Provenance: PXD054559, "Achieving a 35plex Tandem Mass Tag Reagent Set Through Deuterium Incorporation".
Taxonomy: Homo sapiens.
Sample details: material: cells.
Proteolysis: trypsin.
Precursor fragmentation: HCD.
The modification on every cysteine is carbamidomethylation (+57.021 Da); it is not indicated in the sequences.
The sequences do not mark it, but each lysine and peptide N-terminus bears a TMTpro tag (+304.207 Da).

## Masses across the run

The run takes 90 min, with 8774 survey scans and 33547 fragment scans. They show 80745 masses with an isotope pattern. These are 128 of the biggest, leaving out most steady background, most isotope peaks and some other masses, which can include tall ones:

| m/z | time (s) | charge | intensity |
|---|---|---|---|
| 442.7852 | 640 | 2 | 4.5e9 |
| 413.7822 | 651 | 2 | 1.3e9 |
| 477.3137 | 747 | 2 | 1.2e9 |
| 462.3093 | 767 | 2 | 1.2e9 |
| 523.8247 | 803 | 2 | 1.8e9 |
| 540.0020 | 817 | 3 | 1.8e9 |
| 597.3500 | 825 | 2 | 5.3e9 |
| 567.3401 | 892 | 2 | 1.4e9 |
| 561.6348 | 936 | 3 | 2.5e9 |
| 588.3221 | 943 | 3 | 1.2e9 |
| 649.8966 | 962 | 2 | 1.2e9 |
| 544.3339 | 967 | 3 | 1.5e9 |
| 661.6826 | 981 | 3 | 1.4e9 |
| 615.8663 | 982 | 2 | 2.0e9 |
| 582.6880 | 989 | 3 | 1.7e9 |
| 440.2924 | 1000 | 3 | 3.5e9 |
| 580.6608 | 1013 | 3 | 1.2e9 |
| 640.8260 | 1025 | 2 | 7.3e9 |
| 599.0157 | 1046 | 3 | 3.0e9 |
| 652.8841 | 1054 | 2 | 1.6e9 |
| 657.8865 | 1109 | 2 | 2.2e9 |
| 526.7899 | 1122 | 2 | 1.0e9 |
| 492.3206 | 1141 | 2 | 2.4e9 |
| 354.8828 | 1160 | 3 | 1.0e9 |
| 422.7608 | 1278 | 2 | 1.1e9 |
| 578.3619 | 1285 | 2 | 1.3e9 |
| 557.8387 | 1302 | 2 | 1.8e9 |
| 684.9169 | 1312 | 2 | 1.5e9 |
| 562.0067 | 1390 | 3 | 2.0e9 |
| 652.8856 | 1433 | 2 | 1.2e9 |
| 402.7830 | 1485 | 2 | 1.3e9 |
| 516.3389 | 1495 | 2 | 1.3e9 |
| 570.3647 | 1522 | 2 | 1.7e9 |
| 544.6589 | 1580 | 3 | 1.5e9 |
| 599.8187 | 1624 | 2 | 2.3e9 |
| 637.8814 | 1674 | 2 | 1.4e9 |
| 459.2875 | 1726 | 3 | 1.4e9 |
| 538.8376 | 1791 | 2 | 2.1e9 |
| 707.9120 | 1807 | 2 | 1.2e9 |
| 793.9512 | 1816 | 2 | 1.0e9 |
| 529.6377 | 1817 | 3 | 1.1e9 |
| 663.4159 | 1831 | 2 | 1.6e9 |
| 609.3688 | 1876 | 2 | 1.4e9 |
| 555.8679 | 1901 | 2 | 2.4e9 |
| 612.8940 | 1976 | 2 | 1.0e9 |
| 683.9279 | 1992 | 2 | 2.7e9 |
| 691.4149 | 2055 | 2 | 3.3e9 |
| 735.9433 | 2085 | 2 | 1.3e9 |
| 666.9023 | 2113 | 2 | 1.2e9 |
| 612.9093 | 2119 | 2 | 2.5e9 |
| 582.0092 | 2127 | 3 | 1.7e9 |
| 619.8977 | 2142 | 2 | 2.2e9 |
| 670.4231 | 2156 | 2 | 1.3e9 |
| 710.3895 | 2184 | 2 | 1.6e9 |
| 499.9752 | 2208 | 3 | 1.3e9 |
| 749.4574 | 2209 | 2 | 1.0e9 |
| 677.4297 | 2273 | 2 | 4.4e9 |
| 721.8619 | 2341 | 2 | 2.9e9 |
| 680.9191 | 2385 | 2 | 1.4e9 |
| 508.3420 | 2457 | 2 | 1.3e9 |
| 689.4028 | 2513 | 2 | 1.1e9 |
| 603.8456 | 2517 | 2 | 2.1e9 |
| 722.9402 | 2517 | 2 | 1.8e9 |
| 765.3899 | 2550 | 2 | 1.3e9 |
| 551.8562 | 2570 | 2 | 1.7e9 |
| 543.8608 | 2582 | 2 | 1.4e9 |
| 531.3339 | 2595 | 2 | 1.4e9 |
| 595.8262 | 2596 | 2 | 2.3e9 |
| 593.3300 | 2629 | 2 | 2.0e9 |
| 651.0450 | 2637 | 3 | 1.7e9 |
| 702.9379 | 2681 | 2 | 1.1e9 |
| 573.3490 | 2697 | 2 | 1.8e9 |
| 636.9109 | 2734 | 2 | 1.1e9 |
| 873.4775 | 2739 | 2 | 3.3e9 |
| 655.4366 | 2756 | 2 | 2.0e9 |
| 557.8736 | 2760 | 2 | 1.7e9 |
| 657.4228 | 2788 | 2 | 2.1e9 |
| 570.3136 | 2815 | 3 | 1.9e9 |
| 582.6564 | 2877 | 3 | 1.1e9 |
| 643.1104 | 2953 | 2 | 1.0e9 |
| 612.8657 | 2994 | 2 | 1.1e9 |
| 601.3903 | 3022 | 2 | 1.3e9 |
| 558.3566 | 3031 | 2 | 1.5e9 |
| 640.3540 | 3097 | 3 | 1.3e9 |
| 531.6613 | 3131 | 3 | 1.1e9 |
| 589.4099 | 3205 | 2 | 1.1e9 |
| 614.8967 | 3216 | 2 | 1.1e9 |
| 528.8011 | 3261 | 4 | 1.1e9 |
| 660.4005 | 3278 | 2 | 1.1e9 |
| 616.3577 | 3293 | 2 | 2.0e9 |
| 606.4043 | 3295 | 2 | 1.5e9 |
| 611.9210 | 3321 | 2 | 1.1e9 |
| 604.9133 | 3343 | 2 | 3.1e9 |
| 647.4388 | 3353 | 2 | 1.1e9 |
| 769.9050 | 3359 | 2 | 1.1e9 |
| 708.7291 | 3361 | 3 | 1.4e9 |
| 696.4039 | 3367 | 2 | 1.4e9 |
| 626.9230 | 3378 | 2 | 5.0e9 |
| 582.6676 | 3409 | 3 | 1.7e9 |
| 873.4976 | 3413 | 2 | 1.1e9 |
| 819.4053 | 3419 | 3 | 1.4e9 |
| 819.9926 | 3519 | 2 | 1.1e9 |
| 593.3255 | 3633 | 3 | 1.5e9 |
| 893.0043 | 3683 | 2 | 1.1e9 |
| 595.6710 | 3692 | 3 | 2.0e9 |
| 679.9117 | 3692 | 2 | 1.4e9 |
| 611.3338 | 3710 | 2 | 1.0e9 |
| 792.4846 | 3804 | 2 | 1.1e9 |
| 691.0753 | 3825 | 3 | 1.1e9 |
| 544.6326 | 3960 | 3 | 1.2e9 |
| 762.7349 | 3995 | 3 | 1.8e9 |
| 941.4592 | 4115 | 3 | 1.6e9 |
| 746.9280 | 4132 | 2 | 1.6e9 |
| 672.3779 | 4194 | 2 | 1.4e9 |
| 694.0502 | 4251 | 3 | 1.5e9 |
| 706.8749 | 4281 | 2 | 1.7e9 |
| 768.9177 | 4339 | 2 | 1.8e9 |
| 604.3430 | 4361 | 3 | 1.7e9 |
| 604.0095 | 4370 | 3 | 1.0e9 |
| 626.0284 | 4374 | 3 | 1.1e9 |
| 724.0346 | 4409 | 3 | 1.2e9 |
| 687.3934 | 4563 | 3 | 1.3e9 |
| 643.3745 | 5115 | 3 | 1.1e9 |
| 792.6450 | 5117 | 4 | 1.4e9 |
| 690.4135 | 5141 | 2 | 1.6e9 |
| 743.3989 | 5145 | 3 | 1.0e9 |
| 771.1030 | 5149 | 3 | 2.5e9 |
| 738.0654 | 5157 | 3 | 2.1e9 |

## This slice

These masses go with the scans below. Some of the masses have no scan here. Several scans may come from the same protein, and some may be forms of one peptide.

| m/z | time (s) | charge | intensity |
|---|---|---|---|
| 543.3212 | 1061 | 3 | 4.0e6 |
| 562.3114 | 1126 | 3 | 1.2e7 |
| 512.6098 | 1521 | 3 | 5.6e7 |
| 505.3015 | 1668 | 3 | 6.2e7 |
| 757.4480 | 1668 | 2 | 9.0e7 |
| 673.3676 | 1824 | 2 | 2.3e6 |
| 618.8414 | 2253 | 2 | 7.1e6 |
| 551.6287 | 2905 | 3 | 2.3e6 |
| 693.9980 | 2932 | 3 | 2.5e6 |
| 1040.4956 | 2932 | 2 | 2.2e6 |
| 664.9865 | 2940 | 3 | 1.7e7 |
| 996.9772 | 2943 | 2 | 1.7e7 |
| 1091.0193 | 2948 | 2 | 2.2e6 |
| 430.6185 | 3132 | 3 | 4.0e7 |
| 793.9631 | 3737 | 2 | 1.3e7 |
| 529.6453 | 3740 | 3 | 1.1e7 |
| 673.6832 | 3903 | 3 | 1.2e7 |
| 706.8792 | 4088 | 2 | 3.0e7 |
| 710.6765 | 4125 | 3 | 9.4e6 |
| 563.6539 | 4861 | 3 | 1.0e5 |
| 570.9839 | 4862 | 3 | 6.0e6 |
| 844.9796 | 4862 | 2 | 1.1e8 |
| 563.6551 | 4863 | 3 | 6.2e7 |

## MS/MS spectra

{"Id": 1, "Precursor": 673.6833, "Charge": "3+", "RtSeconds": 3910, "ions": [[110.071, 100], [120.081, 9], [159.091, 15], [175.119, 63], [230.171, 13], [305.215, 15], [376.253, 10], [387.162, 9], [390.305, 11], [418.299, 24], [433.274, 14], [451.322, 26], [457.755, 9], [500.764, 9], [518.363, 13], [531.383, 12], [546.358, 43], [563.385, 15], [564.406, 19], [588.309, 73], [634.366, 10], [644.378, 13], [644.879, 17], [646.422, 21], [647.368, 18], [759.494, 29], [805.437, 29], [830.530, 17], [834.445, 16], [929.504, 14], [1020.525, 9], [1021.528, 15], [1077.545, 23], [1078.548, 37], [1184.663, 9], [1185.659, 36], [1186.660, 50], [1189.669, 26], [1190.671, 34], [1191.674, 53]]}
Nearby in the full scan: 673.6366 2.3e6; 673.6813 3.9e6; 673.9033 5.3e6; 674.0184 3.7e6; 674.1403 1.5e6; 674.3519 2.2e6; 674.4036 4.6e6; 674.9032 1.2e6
Plausible peptides: {"GLGDTGHGWAEAFAGIR": 0.90}
Marked peaks:
y1+	175.119
y6+	634.366
y8+	834.445
y9+	1020.525
y10+	1077.545
b4+	647.368
b6+	805.437
internal WAE	387.162
imm(H)	110.071
imm(F)	120.081
imm(W)	159.091
cleaved tag	305.215

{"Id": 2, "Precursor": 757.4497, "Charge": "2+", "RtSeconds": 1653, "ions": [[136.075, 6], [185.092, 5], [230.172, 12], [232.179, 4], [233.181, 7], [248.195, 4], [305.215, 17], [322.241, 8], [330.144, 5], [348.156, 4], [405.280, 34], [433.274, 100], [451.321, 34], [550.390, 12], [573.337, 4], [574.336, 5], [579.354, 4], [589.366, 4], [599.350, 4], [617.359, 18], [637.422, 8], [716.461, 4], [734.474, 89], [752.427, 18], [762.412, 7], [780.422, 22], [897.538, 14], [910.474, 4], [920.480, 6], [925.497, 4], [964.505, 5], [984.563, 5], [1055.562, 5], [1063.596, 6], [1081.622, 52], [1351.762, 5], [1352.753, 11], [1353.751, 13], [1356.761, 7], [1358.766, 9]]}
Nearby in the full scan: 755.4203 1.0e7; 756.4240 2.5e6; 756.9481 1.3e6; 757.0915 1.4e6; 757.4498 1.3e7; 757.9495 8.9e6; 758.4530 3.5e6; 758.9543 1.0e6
Plausible peptides: {"QPSYPSVK": 0.99}
Marked peaks:
y1+	451.321
y2+	550.390
y3+	637.422
y4+	734.474
y5+	897.538
y6+	984.563
y7+	1081.622
b1+	433.274
b3+	617.359
b4+	780.422
b6+	964.505
y4-H2O+	716.461
b3-H2O+	599.350
b4-H2O+	762.412
a1+	405.280
a3+	589.366
a4+	752.427
internal PS	185.092
internal PSY-H2O	330.144
internal PSY	348.156
imm(Y)	136.075
cleaved tag	305.215

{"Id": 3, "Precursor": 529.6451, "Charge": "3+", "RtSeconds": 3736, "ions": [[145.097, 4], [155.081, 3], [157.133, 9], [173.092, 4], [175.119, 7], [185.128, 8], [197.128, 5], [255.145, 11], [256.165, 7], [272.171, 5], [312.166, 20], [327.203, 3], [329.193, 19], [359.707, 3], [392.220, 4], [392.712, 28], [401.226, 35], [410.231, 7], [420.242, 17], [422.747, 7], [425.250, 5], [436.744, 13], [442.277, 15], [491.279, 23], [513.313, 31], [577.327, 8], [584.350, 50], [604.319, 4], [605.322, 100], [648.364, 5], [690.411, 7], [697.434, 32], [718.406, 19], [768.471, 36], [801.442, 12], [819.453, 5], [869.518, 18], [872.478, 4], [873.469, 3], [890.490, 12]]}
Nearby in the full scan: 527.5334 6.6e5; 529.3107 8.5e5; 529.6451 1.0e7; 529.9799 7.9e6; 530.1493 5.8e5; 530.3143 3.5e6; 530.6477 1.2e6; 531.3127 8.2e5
Plausible peptides: {"DANLTALAAIGPR": 0.99}
Marked peaks:
y1+	175.119
y2+	272.171
y3+	329.193
y4+	442.277
y5+	513.313
y6+	584.350
y7+	697.434
y8+	768.471
y9+	869.518
b1+	420.242
b2+	491.279
b3+	605.322
b4+	718.406
b5+	819.453
b6+	890.490
y2-NH3+	255.145
y3-NH3+	312.166
y4-NH3+	425.250
b5-H2O+	801.442
b6-H2O+	872.478
b6-NH3+	873.469
a3+	577.327
a4+	690.411
internal TA-CO	145.097
internal GP	155.081
internal AL-CO	157.133
internal TA	173.092
internal AL	185.128
internal ALA	256.165
internal ALAA	327.203

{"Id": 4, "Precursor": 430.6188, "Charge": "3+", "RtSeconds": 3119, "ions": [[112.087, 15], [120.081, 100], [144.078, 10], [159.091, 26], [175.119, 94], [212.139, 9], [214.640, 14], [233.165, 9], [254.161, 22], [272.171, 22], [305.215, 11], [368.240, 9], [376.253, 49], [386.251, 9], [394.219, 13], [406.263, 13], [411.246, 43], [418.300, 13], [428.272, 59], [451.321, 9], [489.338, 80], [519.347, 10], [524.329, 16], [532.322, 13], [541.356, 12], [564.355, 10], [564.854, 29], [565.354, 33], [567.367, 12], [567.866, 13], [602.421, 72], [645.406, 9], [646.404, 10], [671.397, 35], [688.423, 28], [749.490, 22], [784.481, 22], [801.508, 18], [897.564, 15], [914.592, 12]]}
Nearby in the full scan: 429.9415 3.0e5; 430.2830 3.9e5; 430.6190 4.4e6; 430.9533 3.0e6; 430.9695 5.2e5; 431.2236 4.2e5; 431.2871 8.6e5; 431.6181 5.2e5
Plausible peptides: {"ALLFIPRR": 0.99}
Marked peaks:
y1+	175.119
y3+	428.272
y3++	214.640
y4+	541.356
y5+	688.423
y6+	801.508
y7+	914.592
b1+	376.253
b2+	489.338
b3+	602.421
b4+	749.490
y3-NH3+	411.246
y4-NH3+	524.329
y5-NH3+	671.397
y6-NH3+	784.481
y7-NH3+	897.564
internal PR	254.161
imm(R-NH3)	112.087
imm(F)	120.081
cleaved tag	305.215

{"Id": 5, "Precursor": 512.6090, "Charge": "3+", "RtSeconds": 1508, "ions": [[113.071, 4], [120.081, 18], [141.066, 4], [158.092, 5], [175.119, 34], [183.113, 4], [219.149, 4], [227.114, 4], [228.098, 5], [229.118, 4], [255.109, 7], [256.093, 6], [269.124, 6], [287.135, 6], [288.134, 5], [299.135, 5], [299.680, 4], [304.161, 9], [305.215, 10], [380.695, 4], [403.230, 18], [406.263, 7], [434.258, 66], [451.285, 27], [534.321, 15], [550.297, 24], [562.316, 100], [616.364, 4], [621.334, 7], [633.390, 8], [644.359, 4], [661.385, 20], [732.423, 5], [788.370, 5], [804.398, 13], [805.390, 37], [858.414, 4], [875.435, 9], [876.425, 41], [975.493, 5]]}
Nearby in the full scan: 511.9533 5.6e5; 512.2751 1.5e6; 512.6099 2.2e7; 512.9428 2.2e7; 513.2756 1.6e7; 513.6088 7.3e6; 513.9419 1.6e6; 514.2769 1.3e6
Plausible peptides: {"EQVANS[Dehydrated]AFVER": 0.90}
Marked peaks:
y1+	175.119
y2+	304.161
y3+	403.230
y4+	550.297
y5+	621.334
y7+	804.398
y8+	875.435
b1+	434.258
b2+	562.316
b3+	661.385
b4+	732.423
y1-NH3+	158.092
y2-NH3+	287.135
y8-NH3+	858.414
b3-NH3+	644.359
a1+	406.263
a2+	534.321
a3+	633.390
internal S[Dehydrated]A-CO	113.071
internal S[Dehydrated]A	141.066
internal VE	229.118
internal ANS[Dehydrated]	255.109
internal S[Dehydrated]AF	288.134
imm(F)	120.081
cleaved tag	305.215

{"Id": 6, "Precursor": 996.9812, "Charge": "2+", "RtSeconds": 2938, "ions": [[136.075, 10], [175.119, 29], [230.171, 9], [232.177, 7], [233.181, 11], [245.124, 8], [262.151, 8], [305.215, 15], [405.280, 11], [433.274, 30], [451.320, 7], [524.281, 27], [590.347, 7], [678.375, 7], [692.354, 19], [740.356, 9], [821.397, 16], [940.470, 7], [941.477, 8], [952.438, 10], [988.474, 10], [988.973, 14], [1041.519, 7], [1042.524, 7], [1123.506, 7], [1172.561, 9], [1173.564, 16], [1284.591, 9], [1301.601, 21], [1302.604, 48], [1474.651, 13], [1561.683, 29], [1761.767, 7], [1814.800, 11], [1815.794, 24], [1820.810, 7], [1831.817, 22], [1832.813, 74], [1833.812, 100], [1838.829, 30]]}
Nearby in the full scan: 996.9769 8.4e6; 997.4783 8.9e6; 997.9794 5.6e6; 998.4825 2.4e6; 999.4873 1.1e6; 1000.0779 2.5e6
Plausible peptides: {"QSGDEMTSLSEYVSR": 0.99}
Marked peaks:
y1+	175.119
y2+	262.151
y4+	524.281
y6+	740.356
y8+	940.470
y9+	1041.519
y10+	1172.561
y11+	1301.601
b1+	433.274
b4+	692.354
b5+	821.397
b6+	952.438
y2-NH3+	245.124
a1+	405.280
precursor-NH3++	988.474
imm(Y)	136.075
cleaved tag	305.215
precursor-NH3++ iso1	988.973
y9+ iso1	1042.524

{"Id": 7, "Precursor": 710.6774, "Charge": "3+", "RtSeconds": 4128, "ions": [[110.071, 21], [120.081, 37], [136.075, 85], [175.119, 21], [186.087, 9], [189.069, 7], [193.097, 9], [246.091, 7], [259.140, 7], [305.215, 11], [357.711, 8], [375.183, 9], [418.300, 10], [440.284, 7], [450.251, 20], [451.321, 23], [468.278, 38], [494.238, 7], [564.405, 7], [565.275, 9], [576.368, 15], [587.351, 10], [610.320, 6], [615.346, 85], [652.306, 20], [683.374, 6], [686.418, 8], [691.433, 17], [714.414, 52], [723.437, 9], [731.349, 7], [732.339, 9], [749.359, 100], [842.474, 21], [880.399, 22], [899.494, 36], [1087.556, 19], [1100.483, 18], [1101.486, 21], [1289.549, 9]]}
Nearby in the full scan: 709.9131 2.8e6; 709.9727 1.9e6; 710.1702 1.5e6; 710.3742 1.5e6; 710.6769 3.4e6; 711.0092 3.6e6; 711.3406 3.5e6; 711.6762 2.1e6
Plausible peptides: {"YFVQGMGYMPSASMTR": 0.99}
Marked peaks:
y1+	175.119
y4+	494.238
y5+	565.275
y6+	652.306
y7+	749.359
y7++	375.183
y8+	880.399
y10+	1100.483
b1+	468.278
b2+	615.346
b3+	714.414
b4+	842.474
b5+	899.494
b7+	1087.556
y2-NH3+	259.140
y7-H2O+	731.349
y7-NH3+	732.339
a1+	440.284
a2+	587.351
a3+	686.418
internal QG	186.087
internal GM	189.069
internal GMG	246.091
imm(F)	120.081
imm(Y)	136.075
cleaved tag	305.215
y10+ iso1	1101.486

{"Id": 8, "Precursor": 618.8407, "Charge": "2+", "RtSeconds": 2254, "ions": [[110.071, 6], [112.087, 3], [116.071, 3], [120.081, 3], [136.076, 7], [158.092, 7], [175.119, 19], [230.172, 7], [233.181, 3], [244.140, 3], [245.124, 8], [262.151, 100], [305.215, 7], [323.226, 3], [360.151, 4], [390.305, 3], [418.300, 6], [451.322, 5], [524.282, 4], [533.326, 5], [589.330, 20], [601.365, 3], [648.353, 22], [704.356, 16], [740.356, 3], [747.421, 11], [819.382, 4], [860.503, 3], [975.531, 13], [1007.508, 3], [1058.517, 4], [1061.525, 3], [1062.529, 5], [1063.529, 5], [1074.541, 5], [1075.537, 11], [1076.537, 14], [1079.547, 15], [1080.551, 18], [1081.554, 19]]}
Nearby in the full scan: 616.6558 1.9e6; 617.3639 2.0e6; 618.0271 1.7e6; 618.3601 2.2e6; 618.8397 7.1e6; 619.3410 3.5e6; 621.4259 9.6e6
Plausible peptides: {"IDDVIDSR": 0.99}
Marked peaks:
y1+	175.119
y2+	262.151
y5+	589.330
y6+	704.356
y7+	819.382
b1+	418.300
b2+	533.326
b3+	648.353
b4+	747.421
b5+	860.503
b6+	975.531
y1-NH3+	158.092
y2-H2O+	244.140
y2-NH3+	245.124
y3-NH3+	360.151
a1+	390.305
imm(R-NH3)	112.087
cleaved tag	305.215

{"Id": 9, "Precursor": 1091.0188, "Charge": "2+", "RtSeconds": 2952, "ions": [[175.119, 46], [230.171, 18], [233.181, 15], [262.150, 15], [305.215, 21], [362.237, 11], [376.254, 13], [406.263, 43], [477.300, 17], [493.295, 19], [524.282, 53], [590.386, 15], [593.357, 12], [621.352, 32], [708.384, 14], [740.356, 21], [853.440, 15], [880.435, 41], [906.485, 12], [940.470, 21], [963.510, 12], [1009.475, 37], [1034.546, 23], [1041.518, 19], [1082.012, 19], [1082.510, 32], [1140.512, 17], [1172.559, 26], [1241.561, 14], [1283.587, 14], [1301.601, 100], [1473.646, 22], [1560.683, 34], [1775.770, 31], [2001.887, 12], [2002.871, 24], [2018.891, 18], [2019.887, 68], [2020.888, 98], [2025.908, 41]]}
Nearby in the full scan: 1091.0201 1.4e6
Relative to scan 6, this peptide measures about 188.08 Da heavier. Shared peaks include that scan's y1+, y2+, y4+, y6+, y8+, y9+, y10+ and y11+. Shifted by that mass: that scan's b1+ to 621.352 (b3+ here), b4+ to 880.435 (b6+ here), b5+ to 1009.475 (b7+ here), b6+ to 1140.512 (b8+ here).
Plausible peptides: {"TSQSGDEMTSLSEYVSR": 0.99}
Marked peaks:
y1+	175.119
y2+	262.150
y4+	524.282
y6+	740.356
y7+	853.440
y8+	940.470
y9+	1041.518
y10+	1172.559
y11+	1301.601
y13+	1473.646
y14+	1560.683
y16+	1775.770
b1+	406.263
b2+	493.295
b3+	621.352
b4+	708.384
b6+	880.435
b7+	1009.475
b8+	1140.512
b9+	1241.561
y11-H2O+	1283.587
a3+	593.357
precursor-H2O++	1082.012
precursor-NH3++	1082.510
cleaved tag	305.215

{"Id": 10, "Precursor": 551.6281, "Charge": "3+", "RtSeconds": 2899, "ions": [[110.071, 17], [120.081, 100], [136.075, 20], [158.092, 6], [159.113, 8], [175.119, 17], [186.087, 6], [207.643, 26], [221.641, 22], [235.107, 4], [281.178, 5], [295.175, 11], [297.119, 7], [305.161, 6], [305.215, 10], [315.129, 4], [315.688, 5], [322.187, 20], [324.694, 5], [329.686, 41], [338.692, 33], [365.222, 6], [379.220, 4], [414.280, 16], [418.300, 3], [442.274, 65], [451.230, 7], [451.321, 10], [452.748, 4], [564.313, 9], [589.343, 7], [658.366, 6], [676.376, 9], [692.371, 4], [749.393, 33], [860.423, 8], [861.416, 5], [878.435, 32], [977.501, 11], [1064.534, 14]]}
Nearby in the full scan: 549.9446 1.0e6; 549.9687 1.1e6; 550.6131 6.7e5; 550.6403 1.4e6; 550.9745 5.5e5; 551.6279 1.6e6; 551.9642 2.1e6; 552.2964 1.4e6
Plausible peptides: {"HFSVEGQLEFR": 0.99}
Marked peaks:
y1+	175.119
y2+	322.187
y3+	451.230
y4+	564.313
y5+	692.371
y6+	749.393
y7+	878.435
y8+	977.501
y9+	1064.534
b1+	442.274
b1++	221.641
b2+	589.343
b2++	295.175
b3+	676.376
b3++	338.692
b5++	452.748
y1-NH3+	158.092
y2-NH3+	305.161
y7-H2O+	860.423
y7-NH3+	861.416
b3-H2O+	658.366
b3-H2O++	329.686
b4-H2O++	379.220
a1+	414.280
internal GQ	186.087
internal FS	235.107
internal EGQ-H2O	297.119
internal EGQ	315.129
imm(H)	110.071
imm(F)	120.081
cleaved tag	305.215

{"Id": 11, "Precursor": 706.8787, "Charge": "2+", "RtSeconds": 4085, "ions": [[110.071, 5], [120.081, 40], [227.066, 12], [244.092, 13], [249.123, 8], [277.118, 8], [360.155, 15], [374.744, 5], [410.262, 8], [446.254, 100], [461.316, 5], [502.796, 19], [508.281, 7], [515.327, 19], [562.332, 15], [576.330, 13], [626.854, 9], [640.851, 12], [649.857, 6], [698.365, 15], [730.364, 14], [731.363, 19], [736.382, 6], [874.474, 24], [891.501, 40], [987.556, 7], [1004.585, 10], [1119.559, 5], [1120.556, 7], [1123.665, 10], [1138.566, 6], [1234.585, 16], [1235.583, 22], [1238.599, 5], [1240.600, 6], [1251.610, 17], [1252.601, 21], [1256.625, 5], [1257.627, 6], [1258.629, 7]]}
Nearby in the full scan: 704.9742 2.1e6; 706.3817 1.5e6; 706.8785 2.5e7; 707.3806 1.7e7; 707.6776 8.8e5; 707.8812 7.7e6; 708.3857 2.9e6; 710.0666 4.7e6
Plausible peptides: {"RAPFDLFEN": 0.95}
Marked peaks:
b1+	461.316
b5+	891.501
b5++	446.254
b6+	1004.585
b6++	502.796
b7++	576.330
b8++	640.851
y2-H2O+	244.092
b2-NH3+	515.327
b5-NH3+	874.474
b6-NH3+	987.556
precursor-NH3++	698.365
internal FE-CO	249.123
internal FE	277.118
internal PFD	360.155
imm(F)	120.081

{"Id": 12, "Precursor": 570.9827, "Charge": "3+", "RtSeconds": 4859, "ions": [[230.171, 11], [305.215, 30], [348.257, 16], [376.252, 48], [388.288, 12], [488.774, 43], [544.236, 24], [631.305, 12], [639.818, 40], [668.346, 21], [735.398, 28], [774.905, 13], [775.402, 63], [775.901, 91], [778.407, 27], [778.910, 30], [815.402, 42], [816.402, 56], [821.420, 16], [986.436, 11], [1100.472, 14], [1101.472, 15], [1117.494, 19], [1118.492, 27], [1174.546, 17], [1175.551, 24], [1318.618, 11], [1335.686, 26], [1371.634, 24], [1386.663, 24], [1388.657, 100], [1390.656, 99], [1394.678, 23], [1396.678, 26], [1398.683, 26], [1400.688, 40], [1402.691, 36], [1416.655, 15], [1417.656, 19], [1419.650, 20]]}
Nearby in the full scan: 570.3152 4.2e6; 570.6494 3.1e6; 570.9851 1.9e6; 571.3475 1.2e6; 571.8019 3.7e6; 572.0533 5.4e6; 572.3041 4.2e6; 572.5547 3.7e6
Plausible peptides: no peptide assigned

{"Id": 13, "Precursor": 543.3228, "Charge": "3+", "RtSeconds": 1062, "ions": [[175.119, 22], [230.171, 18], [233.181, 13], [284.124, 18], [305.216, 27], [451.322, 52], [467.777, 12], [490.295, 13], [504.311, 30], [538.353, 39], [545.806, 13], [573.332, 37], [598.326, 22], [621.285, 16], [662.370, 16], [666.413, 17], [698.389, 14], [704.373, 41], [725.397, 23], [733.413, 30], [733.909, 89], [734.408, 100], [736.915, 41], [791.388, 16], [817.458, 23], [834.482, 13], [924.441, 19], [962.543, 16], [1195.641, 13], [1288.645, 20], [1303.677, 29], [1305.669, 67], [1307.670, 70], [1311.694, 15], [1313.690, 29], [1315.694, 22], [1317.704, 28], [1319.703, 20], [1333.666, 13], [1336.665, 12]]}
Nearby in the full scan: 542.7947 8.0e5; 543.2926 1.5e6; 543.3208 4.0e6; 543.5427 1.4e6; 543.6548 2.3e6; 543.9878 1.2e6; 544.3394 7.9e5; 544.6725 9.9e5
Plausible peptides: {"REMLQQSK": 0.98}
Marked peaks:
y1+	451.322
y2+	538.353
y3+	666.413
b4+	834.482
b5+	962.543
b6++	545.806
b2-NH3+	573.332
b3-NH3+	704.373
b4-NH3+	817.458
cleaved tag	305.216

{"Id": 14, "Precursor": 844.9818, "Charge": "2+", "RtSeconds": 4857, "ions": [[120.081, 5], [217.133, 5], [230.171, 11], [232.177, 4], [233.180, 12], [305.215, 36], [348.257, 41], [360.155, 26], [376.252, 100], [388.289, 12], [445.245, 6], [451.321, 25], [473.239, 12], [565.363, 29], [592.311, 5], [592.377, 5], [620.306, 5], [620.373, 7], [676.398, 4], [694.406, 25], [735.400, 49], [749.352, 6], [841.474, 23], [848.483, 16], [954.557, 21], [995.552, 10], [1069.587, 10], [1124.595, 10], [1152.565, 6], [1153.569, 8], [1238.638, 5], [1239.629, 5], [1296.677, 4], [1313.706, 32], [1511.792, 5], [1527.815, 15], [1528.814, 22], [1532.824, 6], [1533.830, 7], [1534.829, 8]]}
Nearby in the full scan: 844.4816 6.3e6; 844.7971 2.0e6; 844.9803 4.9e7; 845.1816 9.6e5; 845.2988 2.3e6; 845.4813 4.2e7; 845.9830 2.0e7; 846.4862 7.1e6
Plausible peptides: {"APFDLFENK": 0.99}
Marked peaks:
y1+	451.321
y2+	565.363
y3+	694.406
y4+	841.474
y5+	954.557
y6+	1069.587
y8+	1313.706
b1+	376.252
b3+	620.373
b4+	735.400
b5+	848.483
b6+	995.552
b7+	1124.595
b8+	1238.638
y3-H2O+	676.398
y8-NH3+	1296.677
a1+	348.257
a3+	592.377
internal PFD	360.155
internal PFDL	473.239
internal PFDLF	620.306
internal PFDLFE	749.352
imm(F)	120.081
cleaved tag	305.215

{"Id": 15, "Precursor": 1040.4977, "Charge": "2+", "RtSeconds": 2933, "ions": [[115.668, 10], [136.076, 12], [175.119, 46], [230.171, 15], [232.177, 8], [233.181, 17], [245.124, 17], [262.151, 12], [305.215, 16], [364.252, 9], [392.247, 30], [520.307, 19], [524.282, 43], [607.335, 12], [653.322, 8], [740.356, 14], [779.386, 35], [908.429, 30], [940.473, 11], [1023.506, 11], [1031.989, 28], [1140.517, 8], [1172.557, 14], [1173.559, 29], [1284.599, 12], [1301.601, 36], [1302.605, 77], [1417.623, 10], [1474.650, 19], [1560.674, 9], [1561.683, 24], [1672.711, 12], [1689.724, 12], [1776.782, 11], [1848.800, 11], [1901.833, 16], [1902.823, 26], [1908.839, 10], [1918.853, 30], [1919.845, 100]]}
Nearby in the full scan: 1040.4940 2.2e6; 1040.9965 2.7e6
Against scan 6, this peptide measures about 87.03 Da heavier. The peaks in common include that scan's y1+, y2+, y4+, y6+, y8+, y10+ and y11+. Moved by the same mass: scan 6's b1+ to 520.307 (b2+ here), b4+ to 779.386 (b5+ here), b5+ to 908.429 (b6+ here).
Plausible peptides: {"SQSGDEMTSLSEYVSR": 0.99}
Marked peaks:
y1+	175.119
y2+	262.151
y4+	524.282
y5+	653.322
y6+	740.356
y8+	940.473
y10+	1172.557
y11+	1301.601
y14+	1560.674
b1+	392.247
b2+	520.307
b3+	607.335
b5+	779.386
b6+	908.429
b8+	1140.517
y2-NH3+	245.124
y9-H2O+	1023.506
a1+	364.252
precursor-NH3++	1031.989
imm(Y)	136.076
cleaved tag	305.215

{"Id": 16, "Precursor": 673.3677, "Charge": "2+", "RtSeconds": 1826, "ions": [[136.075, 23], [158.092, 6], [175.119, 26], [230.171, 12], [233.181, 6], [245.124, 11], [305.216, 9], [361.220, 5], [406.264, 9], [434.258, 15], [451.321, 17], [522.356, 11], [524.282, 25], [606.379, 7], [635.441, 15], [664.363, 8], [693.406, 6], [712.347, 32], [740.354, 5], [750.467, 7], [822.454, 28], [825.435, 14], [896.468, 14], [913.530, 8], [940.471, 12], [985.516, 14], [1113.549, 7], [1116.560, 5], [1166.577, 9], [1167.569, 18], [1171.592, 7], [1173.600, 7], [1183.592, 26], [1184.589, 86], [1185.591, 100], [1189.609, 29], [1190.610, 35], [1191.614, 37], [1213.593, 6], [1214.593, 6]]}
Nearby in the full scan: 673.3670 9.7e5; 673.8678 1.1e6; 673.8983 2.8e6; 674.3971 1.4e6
Compared with scan 6, the neutral mass is about 647.23 Da lighter. Shared peaks include scan 6's y1+, y4+, y6+ and y8+.
Plausible peptides: {"TSLSEYVSR": 0.99}
Marked peaks:
y1+	175.119
y3+	361.220
y4+	524.282
y6+	740.354
y8+	940.471
b1+	406.264
b3+	606.379
b4+	693.406
b5+	822.454
b6+	985.516
y1-NH3+	158.092
y2-NH3+	245.124
precursor-H2O++	664.363
imm(Y)	136.075
cleaved tag	305.216

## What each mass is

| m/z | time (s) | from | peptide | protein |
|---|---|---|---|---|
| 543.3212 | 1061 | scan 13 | REMLQQSK | HSP90AB1 (or a close relative) |
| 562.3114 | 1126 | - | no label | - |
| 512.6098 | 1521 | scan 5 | EQVANS[Dehydrated]AFVER | HSP90AB1 (or a close relative) |
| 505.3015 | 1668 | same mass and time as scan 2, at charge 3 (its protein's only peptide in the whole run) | QPSYPSVK | NIFK (rests on one peptide) |
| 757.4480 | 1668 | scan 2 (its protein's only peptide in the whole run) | QPSYPSVK | NIFK (rests on one peptide) |
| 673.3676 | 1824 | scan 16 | TSLSEYVSR | HSP90AB1 |
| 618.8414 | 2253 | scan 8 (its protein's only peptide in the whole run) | IDDVIDSR | GALNT11 (rests on one peptide) |
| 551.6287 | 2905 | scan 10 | HFSVEGQLEFR | HSP90AB1 (or a close relative) |
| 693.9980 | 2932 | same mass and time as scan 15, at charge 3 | SQSGDEMTSLSEYVSR | HSP90AB1 |
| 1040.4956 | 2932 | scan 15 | SQSGDEMTSLSEYVSR | HSP90AB1 |
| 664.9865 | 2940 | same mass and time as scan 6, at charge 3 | QSGDEMTSLSEYVSR | HSP90AB1 |
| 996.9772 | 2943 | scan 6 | QSGDEMTSLSEYVSR | HSP90AB1 |
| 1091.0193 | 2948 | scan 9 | TSQSGDEMTSLSEYVSR | HSP90AB1 |
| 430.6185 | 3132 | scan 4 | ALLFIPRR | HSP90AB1 |
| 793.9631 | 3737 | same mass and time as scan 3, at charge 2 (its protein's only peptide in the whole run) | DANLTALAAIGPR | TAF4 (or a close relative) (rests on one peptide) |
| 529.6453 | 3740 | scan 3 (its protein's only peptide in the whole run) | DANLTALAAIGPR | TAF4 (or a close relative) (rests on one peptide) |
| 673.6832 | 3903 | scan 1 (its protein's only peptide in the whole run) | GLGDTGHGWAEAFAGIR | LYPLA1 (rests on one peptide) |
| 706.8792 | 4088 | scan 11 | RAPFDLFEN | HSP90AB1 (or a close relative) |
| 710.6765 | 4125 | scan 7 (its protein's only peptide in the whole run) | YFVQGMGYMPSASMTR | NDRG1 (rests on one peptide) |
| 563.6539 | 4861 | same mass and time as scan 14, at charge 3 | APFDLFENK | HSP90AB1 (or a close relative) |
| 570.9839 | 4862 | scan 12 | no label | - |
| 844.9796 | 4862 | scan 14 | APFDLFENK | HSP90AB1 (or a close relative) |
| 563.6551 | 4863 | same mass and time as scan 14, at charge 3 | APFDLFENK | HSP90AB1 (or a close relative) |

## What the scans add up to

- Scans 4, 5, 6, 9, 10, 11, 13, 14, 15 and 16: 10 peptides of Heat shock protein HSP 90-beta (HSP90AB1, P08238). These scans cover residues 320-347, 392-399, 459-475 and 492-502 of its 724 residues. 5 of the peptides could also come from a close relative.